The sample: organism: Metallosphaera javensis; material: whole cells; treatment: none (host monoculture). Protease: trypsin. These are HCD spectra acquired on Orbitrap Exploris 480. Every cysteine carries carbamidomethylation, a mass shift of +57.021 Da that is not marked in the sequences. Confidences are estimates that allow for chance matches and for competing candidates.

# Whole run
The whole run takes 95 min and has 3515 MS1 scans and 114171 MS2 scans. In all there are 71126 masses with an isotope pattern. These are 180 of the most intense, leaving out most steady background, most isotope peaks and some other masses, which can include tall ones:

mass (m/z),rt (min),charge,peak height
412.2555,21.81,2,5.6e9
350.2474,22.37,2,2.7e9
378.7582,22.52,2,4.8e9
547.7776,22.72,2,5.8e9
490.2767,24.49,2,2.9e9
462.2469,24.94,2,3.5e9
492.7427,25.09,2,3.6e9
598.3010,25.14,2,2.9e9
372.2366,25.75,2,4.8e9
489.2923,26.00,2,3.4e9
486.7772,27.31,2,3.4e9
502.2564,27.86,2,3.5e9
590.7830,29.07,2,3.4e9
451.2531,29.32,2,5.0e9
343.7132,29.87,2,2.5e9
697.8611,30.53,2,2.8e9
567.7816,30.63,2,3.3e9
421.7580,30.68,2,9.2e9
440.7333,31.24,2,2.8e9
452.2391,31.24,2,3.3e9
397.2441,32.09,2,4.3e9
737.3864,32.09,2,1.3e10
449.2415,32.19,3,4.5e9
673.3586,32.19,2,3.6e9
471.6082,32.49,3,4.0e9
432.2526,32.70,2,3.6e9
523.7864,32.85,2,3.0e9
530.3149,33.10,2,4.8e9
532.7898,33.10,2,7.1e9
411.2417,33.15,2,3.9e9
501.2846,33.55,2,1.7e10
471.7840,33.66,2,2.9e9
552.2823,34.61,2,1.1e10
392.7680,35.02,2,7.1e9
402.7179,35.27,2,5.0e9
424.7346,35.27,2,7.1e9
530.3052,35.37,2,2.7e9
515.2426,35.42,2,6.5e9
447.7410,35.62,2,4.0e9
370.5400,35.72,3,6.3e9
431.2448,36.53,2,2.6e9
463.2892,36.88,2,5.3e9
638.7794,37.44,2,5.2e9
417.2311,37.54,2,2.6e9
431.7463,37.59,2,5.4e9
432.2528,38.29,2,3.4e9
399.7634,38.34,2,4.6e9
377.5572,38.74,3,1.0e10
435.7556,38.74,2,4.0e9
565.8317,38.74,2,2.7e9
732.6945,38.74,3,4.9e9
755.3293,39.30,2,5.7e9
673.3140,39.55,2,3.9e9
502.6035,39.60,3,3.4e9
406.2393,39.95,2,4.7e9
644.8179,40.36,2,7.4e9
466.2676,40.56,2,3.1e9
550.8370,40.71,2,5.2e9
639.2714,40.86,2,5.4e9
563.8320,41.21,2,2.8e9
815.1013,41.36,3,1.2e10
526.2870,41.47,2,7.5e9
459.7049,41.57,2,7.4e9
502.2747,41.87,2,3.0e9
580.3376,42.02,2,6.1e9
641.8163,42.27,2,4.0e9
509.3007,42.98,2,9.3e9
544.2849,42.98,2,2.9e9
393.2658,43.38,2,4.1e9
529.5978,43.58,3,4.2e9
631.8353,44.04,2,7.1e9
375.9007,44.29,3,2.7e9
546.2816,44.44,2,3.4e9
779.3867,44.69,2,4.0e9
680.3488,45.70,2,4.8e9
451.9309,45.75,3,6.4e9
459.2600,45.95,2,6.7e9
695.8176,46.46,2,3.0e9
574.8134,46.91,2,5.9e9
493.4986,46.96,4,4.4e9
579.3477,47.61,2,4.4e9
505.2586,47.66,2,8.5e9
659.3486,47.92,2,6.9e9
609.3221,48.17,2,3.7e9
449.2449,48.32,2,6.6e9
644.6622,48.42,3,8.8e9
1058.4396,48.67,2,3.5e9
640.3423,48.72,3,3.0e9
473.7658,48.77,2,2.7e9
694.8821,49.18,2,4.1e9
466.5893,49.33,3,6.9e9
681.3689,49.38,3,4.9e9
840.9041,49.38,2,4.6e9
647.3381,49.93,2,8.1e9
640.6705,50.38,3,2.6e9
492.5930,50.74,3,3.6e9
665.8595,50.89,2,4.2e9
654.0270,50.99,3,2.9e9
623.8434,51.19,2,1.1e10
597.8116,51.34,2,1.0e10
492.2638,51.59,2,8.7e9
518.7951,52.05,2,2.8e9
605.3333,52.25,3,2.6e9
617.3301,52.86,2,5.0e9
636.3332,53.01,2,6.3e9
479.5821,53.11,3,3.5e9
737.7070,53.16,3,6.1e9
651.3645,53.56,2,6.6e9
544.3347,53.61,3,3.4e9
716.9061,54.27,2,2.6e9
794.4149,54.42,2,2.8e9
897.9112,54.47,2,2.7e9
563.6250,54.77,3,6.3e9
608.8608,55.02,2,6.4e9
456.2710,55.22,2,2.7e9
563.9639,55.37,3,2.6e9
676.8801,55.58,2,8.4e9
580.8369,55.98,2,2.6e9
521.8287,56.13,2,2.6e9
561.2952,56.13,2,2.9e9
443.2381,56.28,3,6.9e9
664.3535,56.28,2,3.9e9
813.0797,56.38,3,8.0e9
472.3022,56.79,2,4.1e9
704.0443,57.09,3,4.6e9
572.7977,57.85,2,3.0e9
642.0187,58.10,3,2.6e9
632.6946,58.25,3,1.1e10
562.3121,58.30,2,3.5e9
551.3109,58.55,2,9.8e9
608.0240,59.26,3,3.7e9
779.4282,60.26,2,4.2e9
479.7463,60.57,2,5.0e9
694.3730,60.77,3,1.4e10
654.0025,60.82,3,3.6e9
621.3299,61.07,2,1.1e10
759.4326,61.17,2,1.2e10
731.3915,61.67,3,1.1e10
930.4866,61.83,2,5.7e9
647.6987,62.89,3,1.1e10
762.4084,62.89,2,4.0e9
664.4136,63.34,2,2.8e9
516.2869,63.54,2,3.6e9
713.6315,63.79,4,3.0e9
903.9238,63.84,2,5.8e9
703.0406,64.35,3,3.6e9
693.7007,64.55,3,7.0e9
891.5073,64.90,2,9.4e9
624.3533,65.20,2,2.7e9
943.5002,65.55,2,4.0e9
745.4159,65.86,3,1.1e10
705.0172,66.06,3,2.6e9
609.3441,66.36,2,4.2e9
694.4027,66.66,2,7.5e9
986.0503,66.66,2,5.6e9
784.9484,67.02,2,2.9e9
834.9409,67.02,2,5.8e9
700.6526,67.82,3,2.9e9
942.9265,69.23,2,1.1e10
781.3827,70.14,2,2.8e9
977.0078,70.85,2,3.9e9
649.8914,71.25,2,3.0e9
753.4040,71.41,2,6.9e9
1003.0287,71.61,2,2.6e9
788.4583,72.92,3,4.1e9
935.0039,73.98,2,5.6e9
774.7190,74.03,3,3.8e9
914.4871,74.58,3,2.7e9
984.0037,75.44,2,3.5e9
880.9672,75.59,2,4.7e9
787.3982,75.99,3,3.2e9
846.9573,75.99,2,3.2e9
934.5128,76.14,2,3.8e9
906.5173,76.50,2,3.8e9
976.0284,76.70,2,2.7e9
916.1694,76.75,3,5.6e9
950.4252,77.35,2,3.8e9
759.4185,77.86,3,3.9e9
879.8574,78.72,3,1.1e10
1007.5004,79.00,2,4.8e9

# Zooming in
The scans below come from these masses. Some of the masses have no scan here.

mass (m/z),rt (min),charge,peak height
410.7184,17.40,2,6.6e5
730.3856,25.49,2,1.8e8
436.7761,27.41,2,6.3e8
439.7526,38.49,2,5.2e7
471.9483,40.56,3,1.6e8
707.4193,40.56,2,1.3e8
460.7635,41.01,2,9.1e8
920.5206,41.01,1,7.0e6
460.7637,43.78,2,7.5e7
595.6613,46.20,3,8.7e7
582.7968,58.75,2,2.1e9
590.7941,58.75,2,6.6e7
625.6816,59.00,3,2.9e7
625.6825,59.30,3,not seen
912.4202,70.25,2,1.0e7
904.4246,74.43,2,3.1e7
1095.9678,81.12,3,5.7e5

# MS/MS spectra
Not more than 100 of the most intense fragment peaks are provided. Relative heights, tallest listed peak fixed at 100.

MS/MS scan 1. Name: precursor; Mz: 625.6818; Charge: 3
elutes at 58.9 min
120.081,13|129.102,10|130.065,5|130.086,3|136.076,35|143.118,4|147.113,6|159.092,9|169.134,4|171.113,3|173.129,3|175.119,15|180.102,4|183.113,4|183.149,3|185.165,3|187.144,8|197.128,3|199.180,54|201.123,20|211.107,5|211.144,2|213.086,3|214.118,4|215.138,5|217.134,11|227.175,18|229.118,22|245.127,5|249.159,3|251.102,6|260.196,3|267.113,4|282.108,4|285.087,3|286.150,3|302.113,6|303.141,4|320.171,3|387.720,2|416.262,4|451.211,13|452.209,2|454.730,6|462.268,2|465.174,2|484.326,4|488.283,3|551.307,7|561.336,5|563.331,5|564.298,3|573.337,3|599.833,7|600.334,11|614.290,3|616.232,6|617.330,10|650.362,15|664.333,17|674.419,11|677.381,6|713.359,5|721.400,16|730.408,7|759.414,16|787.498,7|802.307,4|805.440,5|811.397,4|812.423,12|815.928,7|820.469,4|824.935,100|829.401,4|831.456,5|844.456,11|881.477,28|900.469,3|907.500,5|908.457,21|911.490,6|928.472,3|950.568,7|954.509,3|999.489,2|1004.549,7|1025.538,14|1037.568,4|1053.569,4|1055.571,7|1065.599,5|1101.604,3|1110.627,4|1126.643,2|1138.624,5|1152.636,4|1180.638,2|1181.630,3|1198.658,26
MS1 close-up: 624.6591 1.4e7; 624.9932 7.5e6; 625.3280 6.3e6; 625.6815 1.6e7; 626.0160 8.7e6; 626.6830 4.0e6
Annotated peaks: 175.119: y1 +R, 416.262: y3 +LQ, 563.331: y4 +F, 650.362: y5 +S, 721.400: y6 +A, 820.469: y7 +V, 907.500: y8 +S, 1004.549: y9 +P, 1101.604: y10 +P, 551.307: y10++, 1198.658: y11 +P, 599.833: y11++, 759.414: y13++ +YR, 824.935: y14++ +M, 881.477: y15++ +I, 227.175: b2 +II, 677.381: b5 +MYR, 387.720: b6++ +P, 1055.571: b9 +PPS, 286.150: y2-NH3, 1180.638: y11-H2O, 1181.630: y11-NH3, 815.928: y14-H2O++, 1037.568: b9-H2O, 199.180: a2, 143.118: VA-CO internal, 171.113: VA internal, 320.171: YR internal, 451.211: MYR internal, 564.298: IMYR internal, 120.081: Imm-F, 136.076: Imm-Y
Possible sequences:
* IIMYRPPPSVASFLQR	very strong

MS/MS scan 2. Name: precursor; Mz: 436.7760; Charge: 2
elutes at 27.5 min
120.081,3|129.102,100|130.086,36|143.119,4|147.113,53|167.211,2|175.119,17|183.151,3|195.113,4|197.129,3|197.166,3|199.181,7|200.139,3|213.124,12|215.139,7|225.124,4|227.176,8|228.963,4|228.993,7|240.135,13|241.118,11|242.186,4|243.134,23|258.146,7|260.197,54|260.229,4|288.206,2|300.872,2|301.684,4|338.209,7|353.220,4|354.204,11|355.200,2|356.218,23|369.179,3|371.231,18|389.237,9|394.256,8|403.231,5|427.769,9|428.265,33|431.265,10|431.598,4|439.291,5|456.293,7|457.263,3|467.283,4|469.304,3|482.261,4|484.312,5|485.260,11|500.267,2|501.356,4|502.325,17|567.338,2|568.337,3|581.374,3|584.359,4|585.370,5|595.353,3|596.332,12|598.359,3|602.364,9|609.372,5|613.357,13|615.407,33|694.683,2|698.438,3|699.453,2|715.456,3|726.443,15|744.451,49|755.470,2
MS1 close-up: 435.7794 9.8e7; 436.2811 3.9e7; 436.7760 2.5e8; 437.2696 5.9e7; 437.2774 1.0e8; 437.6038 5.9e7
Annotated peaks: 147.113: y1 +K, 260.197: y2 +L, 389.237: y3 +E, 502.325: y4 +L, 615.407: y5 +L, 744.451: y6 +E, 258.146: b2 +KE, 371.231: b3 +L, 484.312: b4 +L, 613.357: b5 +E, 726.443: b6 +L, 129.102: y1-H2O, 130.086: y1-NH3, 242.186: y2-H2O, 240.135: b2-H2O, 241.118: b2-NH3, 353.220: b3-H2O, 354.204: b3-NH3, 467.283: b4-NH3, 595.353: b5-H2O, 596.332: b5-NH3, 427.769: precursor-H2O++, 428.265: precursor-NH3++, 199.181: LL-CO internal, 215.139: EL-CO internal, 225.124: EL-H2O internal, 227.176: LL internal, 243.134: EL internal, 338.209: ELL-H2O internal, 356.218: ELL internal, 469.304: LLEL internal, 485.260: ELLE internal
Possible sequences:
* KELLELK	very strong

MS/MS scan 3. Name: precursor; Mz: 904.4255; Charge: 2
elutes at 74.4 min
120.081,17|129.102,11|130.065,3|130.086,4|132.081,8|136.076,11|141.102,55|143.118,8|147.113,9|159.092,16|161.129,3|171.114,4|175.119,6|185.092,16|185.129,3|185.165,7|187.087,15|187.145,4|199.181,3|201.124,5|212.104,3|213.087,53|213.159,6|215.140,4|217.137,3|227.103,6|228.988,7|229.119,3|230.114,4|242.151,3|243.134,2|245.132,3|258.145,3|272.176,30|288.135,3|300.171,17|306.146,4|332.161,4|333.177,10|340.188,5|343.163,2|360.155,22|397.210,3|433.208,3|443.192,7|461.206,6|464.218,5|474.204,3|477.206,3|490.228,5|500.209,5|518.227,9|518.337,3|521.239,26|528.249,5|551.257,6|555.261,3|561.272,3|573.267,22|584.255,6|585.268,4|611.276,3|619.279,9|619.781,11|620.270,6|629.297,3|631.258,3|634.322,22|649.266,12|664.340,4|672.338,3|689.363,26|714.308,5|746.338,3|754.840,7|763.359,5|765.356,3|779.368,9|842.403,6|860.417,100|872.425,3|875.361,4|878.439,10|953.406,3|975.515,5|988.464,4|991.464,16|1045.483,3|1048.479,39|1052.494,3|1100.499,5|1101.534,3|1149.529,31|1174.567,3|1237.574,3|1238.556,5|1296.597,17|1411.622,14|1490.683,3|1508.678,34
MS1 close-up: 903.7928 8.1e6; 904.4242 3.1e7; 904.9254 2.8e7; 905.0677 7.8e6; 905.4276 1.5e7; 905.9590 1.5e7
Annotated peaks: 147.113: y1 +K, 333.177: y3 +GE, 464.218: y4 +M, 521.239: y5 +G, 634.322: y6 +I, 763.359: y7 +E, 860.417: y8 +P, 991.464: y9 +M, 1048.479: y10 +G, 1149.529: y11 +T, 1296.597: y12 +F, 1411.622: y13 +D, 1508.678: y14 +P, 754.840: y14++, 300.171: b2 +LW, 1045.483: b9, 129.102: y1-H2O, 130.086: y1-NH3, 258.145: y2-H2O, 746.338: y7-NH3, 842.403: y8-H2O, 272.176: a2, 143.118: IG-CO internal, 171.114: IG internal, 185.092: PD-CO internal, 213.087: PD internal, 215.140: EI-CO internal, 227.103: PE internal, 243.134: EI internal, 288.135: FTG-H2O internal, 306.146: FTG internal, 340.188: PEI internal, 360.155: PDF internal, 397.210: PEIG internal, 461.206: PDFT internal, 518.227: PDFTG internal, 528.249: PEIGM internal, 585.268: PEIGMG internal, 649.266: PDFTGM internal, 120.081: Imm-F, 159.092: Imm-W
Possible sequences:
* LWPDFTGMPEIGMGEK	very strong

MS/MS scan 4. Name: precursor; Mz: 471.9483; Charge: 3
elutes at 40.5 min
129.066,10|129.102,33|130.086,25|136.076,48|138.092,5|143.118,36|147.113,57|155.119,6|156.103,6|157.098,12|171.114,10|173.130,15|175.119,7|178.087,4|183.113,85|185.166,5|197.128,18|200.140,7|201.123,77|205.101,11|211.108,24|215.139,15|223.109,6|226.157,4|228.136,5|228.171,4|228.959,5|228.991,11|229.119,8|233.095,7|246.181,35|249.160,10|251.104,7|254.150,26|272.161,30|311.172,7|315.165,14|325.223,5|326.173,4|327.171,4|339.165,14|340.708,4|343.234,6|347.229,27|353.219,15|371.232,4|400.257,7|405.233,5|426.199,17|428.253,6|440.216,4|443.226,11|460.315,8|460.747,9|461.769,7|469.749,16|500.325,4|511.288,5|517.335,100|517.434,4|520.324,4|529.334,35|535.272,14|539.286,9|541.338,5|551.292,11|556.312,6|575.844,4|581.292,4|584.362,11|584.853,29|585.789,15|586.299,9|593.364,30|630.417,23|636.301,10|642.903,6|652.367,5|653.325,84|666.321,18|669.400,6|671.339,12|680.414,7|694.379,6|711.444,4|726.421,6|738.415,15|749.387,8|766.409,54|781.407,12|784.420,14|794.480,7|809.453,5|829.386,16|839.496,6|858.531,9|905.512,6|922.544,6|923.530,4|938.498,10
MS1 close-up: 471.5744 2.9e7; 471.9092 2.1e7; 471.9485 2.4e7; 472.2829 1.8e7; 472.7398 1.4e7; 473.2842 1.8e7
Annotated peaks: 147.113: y1 +K, 246.181: y2 +V, 347.229: y3 +T, 460.315: y4 +L, 517.335: y5 +G, 630.417: y6 +I, 858.531: y8 +DL, 529.334: y10++ +GK(me), 593.364: y11++ +Q, 642.903: y12++ +V, 229.119: b2 +EV, 556.312: b5 +QGK(me), 671.339: b6 +D, 784.420: b7 +L, 129.102: y1-H2O, 130.086: y1-NH3, 228.171: y2-H2O, 520.324: y10-H2O++, 584.362: y11-H2O++, 584.853: y11-NH3++, 211.108: b2-H2O, 339.165: b3-H2O, 539.286: b5-NH3, 653.325: b6-H2O, 327.171: b6-H2O++, 766.409: b7-H2O, 201.123: a2, 143.118: IG-CO internal, 171.114: IG internal, 197.128: LT-H2O internal, 200.140: GK(me) internal, 215.139: LT internal, 228.136: VQ internal, 254.150: GLT-H2O internal, 272.161: GLT internal, 315.165: GK(me)D internal, 371.232: K(me)DL internal, 428.253: GK(me)DL internal, 443.226: QGK(me)D internal
Possible sequences:
* EVQGK(me)DLIGLTVK	strong

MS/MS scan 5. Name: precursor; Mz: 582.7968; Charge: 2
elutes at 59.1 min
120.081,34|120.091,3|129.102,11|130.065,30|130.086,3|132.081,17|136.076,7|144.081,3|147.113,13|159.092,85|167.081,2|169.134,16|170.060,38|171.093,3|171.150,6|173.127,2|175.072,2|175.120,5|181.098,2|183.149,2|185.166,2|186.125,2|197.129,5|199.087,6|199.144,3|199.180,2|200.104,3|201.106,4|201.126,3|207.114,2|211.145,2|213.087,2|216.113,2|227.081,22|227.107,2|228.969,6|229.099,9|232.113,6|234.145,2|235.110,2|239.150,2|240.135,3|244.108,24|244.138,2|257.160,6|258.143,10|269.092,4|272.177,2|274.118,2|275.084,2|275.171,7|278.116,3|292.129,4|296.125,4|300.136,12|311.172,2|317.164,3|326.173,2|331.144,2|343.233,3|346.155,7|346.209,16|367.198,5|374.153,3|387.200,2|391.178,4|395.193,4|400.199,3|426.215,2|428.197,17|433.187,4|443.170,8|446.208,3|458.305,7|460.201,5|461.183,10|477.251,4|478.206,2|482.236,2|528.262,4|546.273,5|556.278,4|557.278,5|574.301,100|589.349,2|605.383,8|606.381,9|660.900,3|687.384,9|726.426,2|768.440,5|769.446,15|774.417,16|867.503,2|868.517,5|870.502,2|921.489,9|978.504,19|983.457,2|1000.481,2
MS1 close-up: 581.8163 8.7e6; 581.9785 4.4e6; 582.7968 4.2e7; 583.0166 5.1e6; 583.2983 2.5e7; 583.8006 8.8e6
Annotated peaks: 147.113: y1 +K, 275.171: y2 +Q, 346.209: y3 +A, 477.251: y4 +M, 574.301: y5 +P, 687.384: y6 +I, 774.417: y7 +S, 921.489: y8 +F, 978.504: y9 +G, 244.108: b2 +WG, 391.178: b3 +F, 478.206: b4 +S, 129.102: y1-H2O, 130.086: y1-NH3, 257.160: y2-H2O, 258.143: y2-NH3, 557.278: y5-NH3, 460.201: b4-H2O, 1000.481: b9-H2O, 216.113: a2, 183.149: IP-CO internal, 200.104: AQ internal, 201.106: PM-CO internal, 207.114: FS-CO internal, 211.145: IP internal, 229.099: PM internal, 235.110: FS internal, 274.118: GFS-H2O internal, 292.129: GFS internal, 300.136: PMA internal, 331.144: MAQ internal, 428.197: PMAQ internal, 120.081: Imm-F, 159.092: Imm-W
Possible sequences:
* WGFSIPMAQK	weak
* WGFSLPMAQK	weak

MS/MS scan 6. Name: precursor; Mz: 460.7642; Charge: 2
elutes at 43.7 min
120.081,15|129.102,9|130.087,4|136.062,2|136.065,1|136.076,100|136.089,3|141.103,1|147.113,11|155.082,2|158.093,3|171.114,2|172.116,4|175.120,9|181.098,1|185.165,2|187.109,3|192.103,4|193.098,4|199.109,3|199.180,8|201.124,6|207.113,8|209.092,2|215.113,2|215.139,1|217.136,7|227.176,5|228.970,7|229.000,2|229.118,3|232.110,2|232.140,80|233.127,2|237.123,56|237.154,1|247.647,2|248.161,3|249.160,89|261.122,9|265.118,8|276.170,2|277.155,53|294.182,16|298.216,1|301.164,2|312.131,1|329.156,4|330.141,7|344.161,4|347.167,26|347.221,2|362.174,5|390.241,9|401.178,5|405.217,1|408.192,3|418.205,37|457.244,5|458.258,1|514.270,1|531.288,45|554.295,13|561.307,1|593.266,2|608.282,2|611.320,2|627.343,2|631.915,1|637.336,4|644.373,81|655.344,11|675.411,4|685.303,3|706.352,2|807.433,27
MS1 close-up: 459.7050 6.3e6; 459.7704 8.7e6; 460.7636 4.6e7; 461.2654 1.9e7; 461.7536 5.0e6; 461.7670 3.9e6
Annotated peaks: 175.120: y1 +R, 232.140: y2 +G, 347.167: y3 +D, 418.205: y4 +A, 531.288: y5 +L, 644.373: y6 +L, 807.433: y7 +Y, 277.155: b2 +IY, 390.241: b3 +L, 158.093: y1-NH3, 215.113: y2-NH3, 329.156: y3-H2O, 330.141: y3-NH3, 401.178: y4-NH3, 627.343: y6-NH3, 249.160: a2, 199.180: LL-CO internal, 227.176: LL internal, 136.076: Imm-Y
Possible sequences:
* IYLLADGR	very strong

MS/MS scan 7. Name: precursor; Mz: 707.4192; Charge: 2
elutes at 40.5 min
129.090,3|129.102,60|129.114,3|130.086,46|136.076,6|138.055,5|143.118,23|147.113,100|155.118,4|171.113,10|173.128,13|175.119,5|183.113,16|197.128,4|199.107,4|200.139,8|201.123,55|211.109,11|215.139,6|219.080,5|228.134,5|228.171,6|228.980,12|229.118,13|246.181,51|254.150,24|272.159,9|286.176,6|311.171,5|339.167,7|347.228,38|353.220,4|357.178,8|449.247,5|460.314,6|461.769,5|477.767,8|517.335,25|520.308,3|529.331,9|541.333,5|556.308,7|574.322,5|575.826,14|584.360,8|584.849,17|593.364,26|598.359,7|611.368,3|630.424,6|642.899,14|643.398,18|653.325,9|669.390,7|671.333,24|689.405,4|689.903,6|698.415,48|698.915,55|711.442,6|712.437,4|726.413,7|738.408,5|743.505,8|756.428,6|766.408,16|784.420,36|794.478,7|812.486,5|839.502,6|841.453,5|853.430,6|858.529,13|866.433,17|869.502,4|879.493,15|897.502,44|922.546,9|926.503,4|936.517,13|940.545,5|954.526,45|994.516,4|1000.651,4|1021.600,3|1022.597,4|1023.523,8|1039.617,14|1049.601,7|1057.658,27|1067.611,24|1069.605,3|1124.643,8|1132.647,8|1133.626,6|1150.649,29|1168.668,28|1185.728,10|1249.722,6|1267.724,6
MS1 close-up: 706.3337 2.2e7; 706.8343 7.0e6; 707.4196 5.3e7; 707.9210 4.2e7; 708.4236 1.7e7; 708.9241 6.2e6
Same neutral mass as scan 4, at another charge and at about the same time. Shared peaks include that scan's y3, y4, y5, y6, y8, y10++, y11++ and y12++.
Annotated peaks: 147.113: y1 +K, 246.181: y2 +V, 347.228: y3 +T, 460.314: y4 +L, 517.335: y5 +G, 630.424: y6 +I, 743.505: y7 +L, 858.529: y8 +D, 1000.651: y9 +K(me), 1057.658: y10 +G, 529.331: y10++, 1185.728: y11 +Q, 593.364: y11++, 642.899: y12++ +V, 229.118: b2 +EV, 357.178: b3 +Q, 556.308: b5 +GK(me), 671.333: b6 +D, 784.420: b7 +L, 897.502: b8 +I, 954.526: b9 +G, 477.767: b9++, 1067.611: b10 +L, 1168.668: b11 +T, 1267.724: b12 +V, 129.102: y1-H2O, 130.086: y1-NH3, 228.171: y2-H2O, 584.360: y11-H2O++, 584.849: y11-NH3++, 211.109: b2-H2O, 339.167: b3-H2O, 653.325: b6-H2O, 766.408: b7-H2O, 879.493: b8-H2O, 936.517: b9-H2O, 1049.601: b10-H2O, 1150.649: b11-H2O, 575.826: b11-H2O++, 1249.722: b12-H2O, 201.123: a2, 756.428: a7, 1039.617: a10, 698.415: precursor-H2O++, 698.915: precursor-NH3++, 143.118: IG-CO internal, 171.113: IG internal, 197.128: LT-H2O internal, 200.139: GK(me) internal, 215.139: LT internal, 228.134: VQ internal, 254.150: GLT-H2O internal, 272.159: GLT internal, 643.398: y12++ 13C
Possible sequences:
* EVQGK(me)DLIGLTVK	strong

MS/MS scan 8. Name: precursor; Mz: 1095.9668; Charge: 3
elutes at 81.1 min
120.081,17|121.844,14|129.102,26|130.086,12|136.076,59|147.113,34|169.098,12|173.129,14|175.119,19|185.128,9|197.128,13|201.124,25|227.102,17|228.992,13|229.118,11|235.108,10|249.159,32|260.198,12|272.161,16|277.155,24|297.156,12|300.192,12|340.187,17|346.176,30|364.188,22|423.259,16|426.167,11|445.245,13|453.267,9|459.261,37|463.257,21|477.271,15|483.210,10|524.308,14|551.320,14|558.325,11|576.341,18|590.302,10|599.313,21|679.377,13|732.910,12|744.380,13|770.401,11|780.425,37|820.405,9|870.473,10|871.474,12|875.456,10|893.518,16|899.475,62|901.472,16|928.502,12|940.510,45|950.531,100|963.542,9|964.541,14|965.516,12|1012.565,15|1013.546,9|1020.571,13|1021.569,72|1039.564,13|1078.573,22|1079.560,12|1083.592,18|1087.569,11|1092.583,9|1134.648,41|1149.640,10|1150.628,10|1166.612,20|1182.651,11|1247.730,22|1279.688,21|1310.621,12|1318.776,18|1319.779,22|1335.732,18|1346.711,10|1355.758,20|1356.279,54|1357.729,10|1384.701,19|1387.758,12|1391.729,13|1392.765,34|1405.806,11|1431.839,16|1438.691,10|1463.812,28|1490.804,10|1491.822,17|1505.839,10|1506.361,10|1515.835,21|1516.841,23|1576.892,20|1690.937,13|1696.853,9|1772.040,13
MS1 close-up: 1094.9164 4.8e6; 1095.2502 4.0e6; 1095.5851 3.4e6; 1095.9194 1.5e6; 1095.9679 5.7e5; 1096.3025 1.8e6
Annotated peaks: none
Possible sequences: no confident match

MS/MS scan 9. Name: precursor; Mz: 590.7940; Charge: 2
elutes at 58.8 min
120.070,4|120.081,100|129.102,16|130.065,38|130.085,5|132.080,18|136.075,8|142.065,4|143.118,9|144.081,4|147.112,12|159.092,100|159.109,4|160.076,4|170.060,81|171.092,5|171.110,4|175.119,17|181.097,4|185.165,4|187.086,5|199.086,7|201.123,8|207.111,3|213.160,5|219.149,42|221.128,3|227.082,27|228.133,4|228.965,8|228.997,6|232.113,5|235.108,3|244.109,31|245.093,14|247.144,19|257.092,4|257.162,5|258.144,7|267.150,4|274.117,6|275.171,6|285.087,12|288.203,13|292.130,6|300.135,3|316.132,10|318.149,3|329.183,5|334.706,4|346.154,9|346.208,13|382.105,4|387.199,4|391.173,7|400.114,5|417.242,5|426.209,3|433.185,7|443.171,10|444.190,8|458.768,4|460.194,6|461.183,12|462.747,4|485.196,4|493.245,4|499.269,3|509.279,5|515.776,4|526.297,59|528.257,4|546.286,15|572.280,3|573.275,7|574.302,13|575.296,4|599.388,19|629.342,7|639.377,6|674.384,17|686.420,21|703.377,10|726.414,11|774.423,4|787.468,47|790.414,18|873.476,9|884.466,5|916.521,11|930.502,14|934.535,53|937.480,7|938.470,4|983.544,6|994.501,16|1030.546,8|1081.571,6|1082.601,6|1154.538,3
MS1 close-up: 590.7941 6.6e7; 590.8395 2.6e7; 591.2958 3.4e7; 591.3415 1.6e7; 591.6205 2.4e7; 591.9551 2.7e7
Annotated peaks: 147.112: y1 +K, 275.171: y2 +Q, 346.208: y3 +A, 493.245: y4 +M(ox), 703.377: y6 +IP, 790.414: y7 +S, 937.480: y8 +F, 994.501: y9 +G, 244.109: b2 +WG, 391.173: b3 +F, 129.102: y1-H2O, 130.085: y1-NH3, 257.162: y2-H2O, 258.144: y2-NH3, 329.183: y3-NH3, 526.297: y5-CH4SO, 639.377: y6-CH4SO, 726.414: y7-CH4SO, 387.199: y7-NH3++, 873.476: y8-CH4SO, 930.502: y9-CH4SO, 460.194: b4-H2O, 573.275: b5-H2O, 274.117: GFS-H2O internal, 292.130: GFS internal, 316.132: PM(ox)A internal, 444.190: PM(ox)AQ internal, 120.081: Imm-F, 159.092: Imm-W
Possible sequences:
* WGFSIPM(ox)AQK	weak
* WGFSLPM(ox)AQK	weak
Apparently also in the isolation window: VFFTSPTLLR (2+), giving 175.119: y1, 247.144: b2, 288.203: y2, 599.388: y5, 686.420: y6, 787.468: y7, 934.535: y8

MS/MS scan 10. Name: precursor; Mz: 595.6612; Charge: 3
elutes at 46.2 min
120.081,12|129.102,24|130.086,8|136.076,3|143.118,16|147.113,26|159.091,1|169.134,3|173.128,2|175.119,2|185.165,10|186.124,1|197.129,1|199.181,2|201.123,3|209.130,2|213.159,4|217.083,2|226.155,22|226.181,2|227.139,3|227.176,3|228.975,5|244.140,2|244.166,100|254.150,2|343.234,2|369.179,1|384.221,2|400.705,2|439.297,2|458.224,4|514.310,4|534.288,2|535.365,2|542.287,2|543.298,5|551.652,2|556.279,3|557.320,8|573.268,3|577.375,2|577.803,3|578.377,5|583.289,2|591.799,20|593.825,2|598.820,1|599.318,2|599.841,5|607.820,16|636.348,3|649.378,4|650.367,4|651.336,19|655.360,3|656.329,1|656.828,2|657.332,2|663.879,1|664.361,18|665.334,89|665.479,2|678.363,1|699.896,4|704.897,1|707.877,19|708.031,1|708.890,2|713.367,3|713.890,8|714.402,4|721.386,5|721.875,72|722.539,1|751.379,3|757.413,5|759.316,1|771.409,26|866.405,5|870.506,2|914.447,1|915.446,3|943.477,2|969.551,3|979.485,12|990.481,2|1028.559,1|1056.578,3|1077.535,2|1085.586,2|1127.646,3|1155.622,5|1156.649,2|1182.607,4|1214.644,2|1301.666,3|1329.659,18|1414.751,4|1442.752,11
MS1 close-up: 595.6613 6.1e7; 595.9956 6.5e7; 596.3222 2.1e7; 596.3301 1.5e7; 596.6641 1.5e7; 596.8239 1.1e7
Annotated peaks: 147.113: y1 +K, 244.166: y2 +P, 343.234: y3 +V, 699.896: y12++, 557.320: y14+++ +EK(me), 573.268: b4, 458.224: b7++ +GER, 556.279: b9++ +PV, 591.799: b10++ +A, 1329.659: b11 +F, 665.334: b11++, 1442.752: b12 +I, 721.875: b12++, 771.409: b13++ +V, 129.102: y1-H2O, 130.086: y1-NH3, 226.155: y2-H2O, 227.139: y2-NH3, 439.297: y4-NH3, 369.179: b3-H2O, 583.289: b10-NH3++, 656.329: b11-H2O++, 713.367: b12-NH3++, 217.083: a2, 1301.666: a11, 1414.751: a12, 169.134: PV-CO internal, 185.165: IV-CO internal, 197.129: PV internal, 213.159: IV internal, 120.081: Imm-F, 159.091: Imm-W, 656.828: b11-H2O++ 13C, 657.332: b11-H2O++ 13C2
Possible sequences:
* DEK(me)WGERPVAFIVPK	weak
* D(me)EKWGERPVAFIVPK	very weak
* DE(me)KWGERPVAFIVPK	very weak

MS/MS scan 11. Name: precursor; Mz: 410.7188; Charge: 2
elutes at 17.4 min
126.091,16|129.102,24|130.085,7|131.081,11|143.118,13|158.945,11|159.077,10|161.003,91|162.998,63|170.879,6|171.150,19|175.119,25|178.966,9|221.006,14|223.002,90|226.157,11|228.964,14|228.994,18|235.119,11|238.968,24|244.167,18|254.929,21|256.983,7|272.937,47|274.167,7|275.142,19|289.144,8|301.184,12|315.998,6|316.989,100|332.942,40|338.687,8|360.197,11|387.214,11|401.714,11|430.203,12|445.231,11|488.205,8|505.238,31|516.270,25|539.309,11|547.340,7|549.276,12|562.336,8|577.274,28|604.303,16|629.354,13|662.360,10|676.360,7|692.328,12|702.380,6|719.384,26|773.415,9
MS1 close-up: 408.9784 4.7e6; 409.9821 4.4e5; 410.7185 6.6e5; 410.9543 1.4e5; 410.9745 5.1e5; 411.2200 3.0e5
Annotated peaks: 244.167: y2 +PK, 547.340: y4 +RF, 274.167: y4++, 662.360: y5 +D, 719.384: y6 +G, 360.197: y6++, 159.077: b2 +TG, 430.203: b4 +DR, 577.274: b5 +F, 289.144: b5++, 129.102: y1-H2O, 130.085: y1-NH3, 226.157: y2-H2O, 131.081: a2, 549.276: a5, 401.714: precursor-H2O++
Possible sequences:
* TGDRFPK	very strong

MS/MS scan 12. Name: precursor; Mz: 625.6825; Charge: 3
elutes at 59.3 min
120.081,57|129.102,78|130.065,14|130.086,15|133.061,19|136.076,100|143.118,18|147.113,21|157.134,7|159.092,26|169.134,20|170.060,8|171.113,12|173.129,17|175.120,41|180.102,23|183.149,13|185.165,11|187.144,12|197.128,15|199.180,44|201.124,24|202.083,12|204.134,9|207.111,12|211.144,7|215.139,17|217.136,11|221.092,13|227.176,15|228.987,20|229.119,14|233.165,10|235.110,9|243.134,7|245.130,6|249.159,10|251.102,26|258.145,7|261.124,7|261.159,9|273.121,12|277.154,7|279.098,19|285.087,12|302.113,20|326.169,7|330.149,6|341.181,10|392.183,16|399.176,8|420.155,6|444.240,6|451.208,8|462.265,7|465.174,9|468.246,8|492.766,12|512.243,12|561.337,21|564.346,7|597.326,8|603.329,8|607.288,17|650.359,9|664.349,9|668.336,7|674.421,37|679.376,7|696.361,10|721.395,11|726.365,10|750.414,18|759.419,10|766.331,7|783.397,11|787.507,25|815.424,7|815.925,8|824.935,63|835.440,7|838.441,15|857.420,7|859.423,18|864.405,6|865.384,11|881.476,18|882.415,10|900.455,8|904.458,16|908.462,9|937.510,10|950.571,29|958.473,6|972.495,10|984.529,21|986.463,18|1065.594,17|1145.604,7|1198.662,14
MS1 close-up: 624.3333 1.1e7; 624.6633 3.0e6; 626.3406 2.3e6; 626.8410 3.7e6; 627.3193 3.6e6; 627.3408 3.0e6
Same precursor as scan 1 and at about the same time. The peaks in common include that scan's b2, y1, y5, y6, y11, y13++, y14++ and y15++.
Annotated peaks: 175.120: y1 +R, 650.359: y5, 721.395: y6 +A, 1198.662: y11, 759.419: y13++ +YR, 824.935: y14++ +M, 881.476: y15++ +I, 227.176: b2 +II, 750.414: y13-H2O++, 815.925: y14-H2O++, 199.180: a2, 258.145: SVA internal, 120.081: Imm-F, 136.076: Imm-Y
Possible sequences:
* IIMYRPPPSVASFLQR	strong

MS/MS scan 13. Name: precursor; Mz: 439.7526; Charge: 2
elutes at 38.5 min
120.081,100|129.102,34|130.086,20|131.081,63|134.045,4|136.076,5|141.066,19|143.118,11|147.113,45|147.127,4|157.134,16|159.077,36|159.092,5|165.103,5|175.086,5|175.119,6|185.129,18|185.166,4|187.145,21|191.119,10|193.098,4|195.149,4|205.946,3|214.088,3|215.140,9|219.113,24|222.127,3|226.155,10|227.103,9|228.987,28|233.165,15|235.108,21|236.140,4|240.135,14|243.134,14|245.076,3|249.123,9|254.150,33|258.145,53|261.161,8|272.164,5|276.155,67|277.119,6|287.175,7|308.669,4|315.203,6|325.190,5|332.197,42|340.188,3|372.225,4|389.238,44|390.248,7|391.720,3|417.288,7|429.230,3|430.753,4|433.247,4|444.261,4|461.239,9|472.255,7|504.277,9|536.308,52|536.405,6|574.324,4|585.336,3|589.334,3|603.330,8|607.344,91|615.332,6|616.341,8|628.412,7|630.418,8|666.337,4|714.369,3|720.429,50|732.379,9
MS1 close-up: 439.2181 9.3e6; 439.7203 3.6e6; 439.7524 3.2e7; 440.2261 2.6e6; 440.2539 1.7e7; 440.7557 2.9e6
Annotated peaks: none
Possible sequences: not identified

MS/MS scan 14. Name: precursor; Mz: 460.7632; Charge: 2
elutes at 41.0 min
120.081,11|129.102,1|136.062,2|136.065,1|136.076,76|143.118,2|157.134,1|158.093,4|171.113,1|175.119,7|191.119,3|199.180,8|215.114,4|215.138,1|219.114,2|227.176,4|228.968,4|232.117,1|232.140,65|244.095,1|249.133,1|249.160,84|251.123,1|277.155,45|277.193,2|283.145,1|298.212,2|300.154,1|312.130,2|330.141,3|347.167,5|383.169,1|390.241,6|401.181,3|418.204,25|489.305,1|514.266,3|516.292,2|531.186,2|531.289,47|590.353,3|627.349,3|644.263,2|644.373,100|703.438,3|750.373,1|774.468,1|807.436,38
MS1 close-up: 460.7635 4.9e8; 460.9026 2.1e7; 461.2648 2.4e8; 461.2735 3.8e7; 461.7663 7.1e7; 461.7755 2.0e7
The same precursor as scan 6, but 3 min earlier. The peaks in common include that scan's b3, y1, y2, y3, y4, y5, y6 and y7.
Annotated peaks: 175.119: y1 +R, 232.140: y2 +G, 347.167: y3 +D, 418.204: y4 +A, 531.289: y5 +L, 644.373: y6 +L, 807.436: y7 +Y, 277.155: b2 +IY, 390.241: b3 +L, 158.093: y1-NH3, 215.114: y2-NH3, 330.141: y3-NH3, 401.181: y4-NH3, 514.266: y5-NH3, 627.349: y6-NH3, 249.160: a2, 199.180: LL-CO internal, 227.176: LL internal, 244.095: ADG internal, 298.212: LLA internal, 300.154: LAD internal, 136.076: Imm-Y
Possible sequences:
* IYLLADGR	very strong

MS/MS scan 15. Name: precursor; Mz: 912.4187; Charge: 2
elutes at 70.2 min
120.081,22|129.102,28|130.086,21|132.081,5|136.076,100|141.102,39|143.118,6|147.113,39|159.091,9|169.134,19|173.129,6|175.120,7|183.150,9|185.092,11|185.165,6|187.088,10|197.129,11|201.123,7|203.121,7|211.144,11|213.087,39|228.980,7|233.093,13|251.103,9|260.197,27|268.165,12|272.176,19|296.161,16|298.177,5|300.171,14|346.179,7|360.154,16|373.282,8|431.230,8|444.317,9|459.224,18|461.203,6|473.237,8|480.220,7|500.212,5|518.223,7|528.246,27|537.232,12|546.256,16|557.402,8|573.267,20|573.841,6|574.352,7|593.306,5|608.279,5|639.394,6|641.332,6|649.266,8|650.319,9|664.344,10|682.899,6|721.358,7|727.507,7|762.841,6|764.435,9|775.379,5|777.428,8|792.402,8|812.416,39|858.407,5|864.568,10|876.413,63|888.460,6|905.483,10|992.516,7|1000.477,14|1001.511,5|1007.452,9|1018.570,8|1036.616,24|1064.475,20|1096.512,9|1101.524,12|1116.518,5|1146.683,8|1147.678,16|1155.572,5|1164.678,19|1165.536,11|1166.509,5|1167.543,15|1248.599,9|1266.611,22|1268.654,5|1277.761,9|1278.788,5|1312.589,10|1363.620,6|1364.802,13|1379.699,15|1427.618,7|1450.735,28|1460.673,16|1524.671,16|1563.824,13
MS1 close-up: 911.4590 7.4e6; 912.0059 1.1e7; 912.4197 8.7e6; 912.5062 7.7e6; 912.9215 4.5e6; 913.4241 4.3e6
Relative to scan 3, this peptide measures about 15.99 Da heavier. Recurring here: scan 3's b2 and y1. Moved by the same mass: scan 3's y5 to 537.232, y6 to 650.319, y8 to 876.413, y9 to 1007.452, y10 to 1064.475.
Annotated peaks: 147.113: y1 +K, 537.232: y5, 650.319: y6 +I, 876.413: y8 +PE, 1007.452: y9 +M, 1064.475: y10 +G, 1165.536: y11 +T, 1312.589: y12 +F, 1427.618: y13 +D, 1524.671: y14 +P, 762.841: y14++, 300.171: b2 +LW, 129.102: y1-H2O, 130.086: y1-NH3, 473.237: y5-CH4SO, 812.416: y8-CH4SO, 858.407: y8-H2O, 1000.477: y10-CH4SO, 1101.524: y11-CH4SO, 1248.599: y12-CH4SO, 1363.620: y13-CH4SO, 1460.673: y14-CH4SO, 272.176: a2, 360.154: PDF internal, 461.203: PDFT internal, 518.223: PDFTG internal, 649.266: PDFTGM internal, 120.081: Imm-F, 159.091: Imm-W
Possible sequences:
* LWPDFTGMPEIGM(ox)GEK	very strong

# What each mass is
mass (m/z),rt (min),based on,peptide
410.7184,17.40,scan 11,TGDRFPK
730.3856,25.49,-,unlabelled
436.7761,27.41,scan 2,KELLELK
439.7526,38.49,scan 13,unlabelled
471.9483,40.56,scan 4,EVQGK(me)DLIGLTVK
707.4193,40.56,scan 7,EVQGK(me)DLIGLTVK
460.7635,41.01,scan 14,IYLLADGR
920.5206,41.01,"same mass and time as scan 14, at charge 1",IYLLADGR
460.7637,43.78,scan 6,IYLLADGR
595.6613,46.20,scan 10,DEK(me)WGERPVAFIVPK (site uncertain)
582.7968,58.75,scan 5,WGFSIPMAQK (I or L uncertain)
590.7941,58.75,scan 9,WGFSIPM(ox)AQK (I or L uncertain)
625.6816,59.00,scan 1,IIMYRPPPSVASFLQR
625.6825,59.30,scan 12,IIMYRPPPSVASFLQR
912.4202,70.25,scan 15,LWPDFTGMPEIGM(ox)GEK
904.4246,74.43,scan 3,LWPDFTGMPEIGMGEK
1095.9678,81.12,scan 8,unlabelled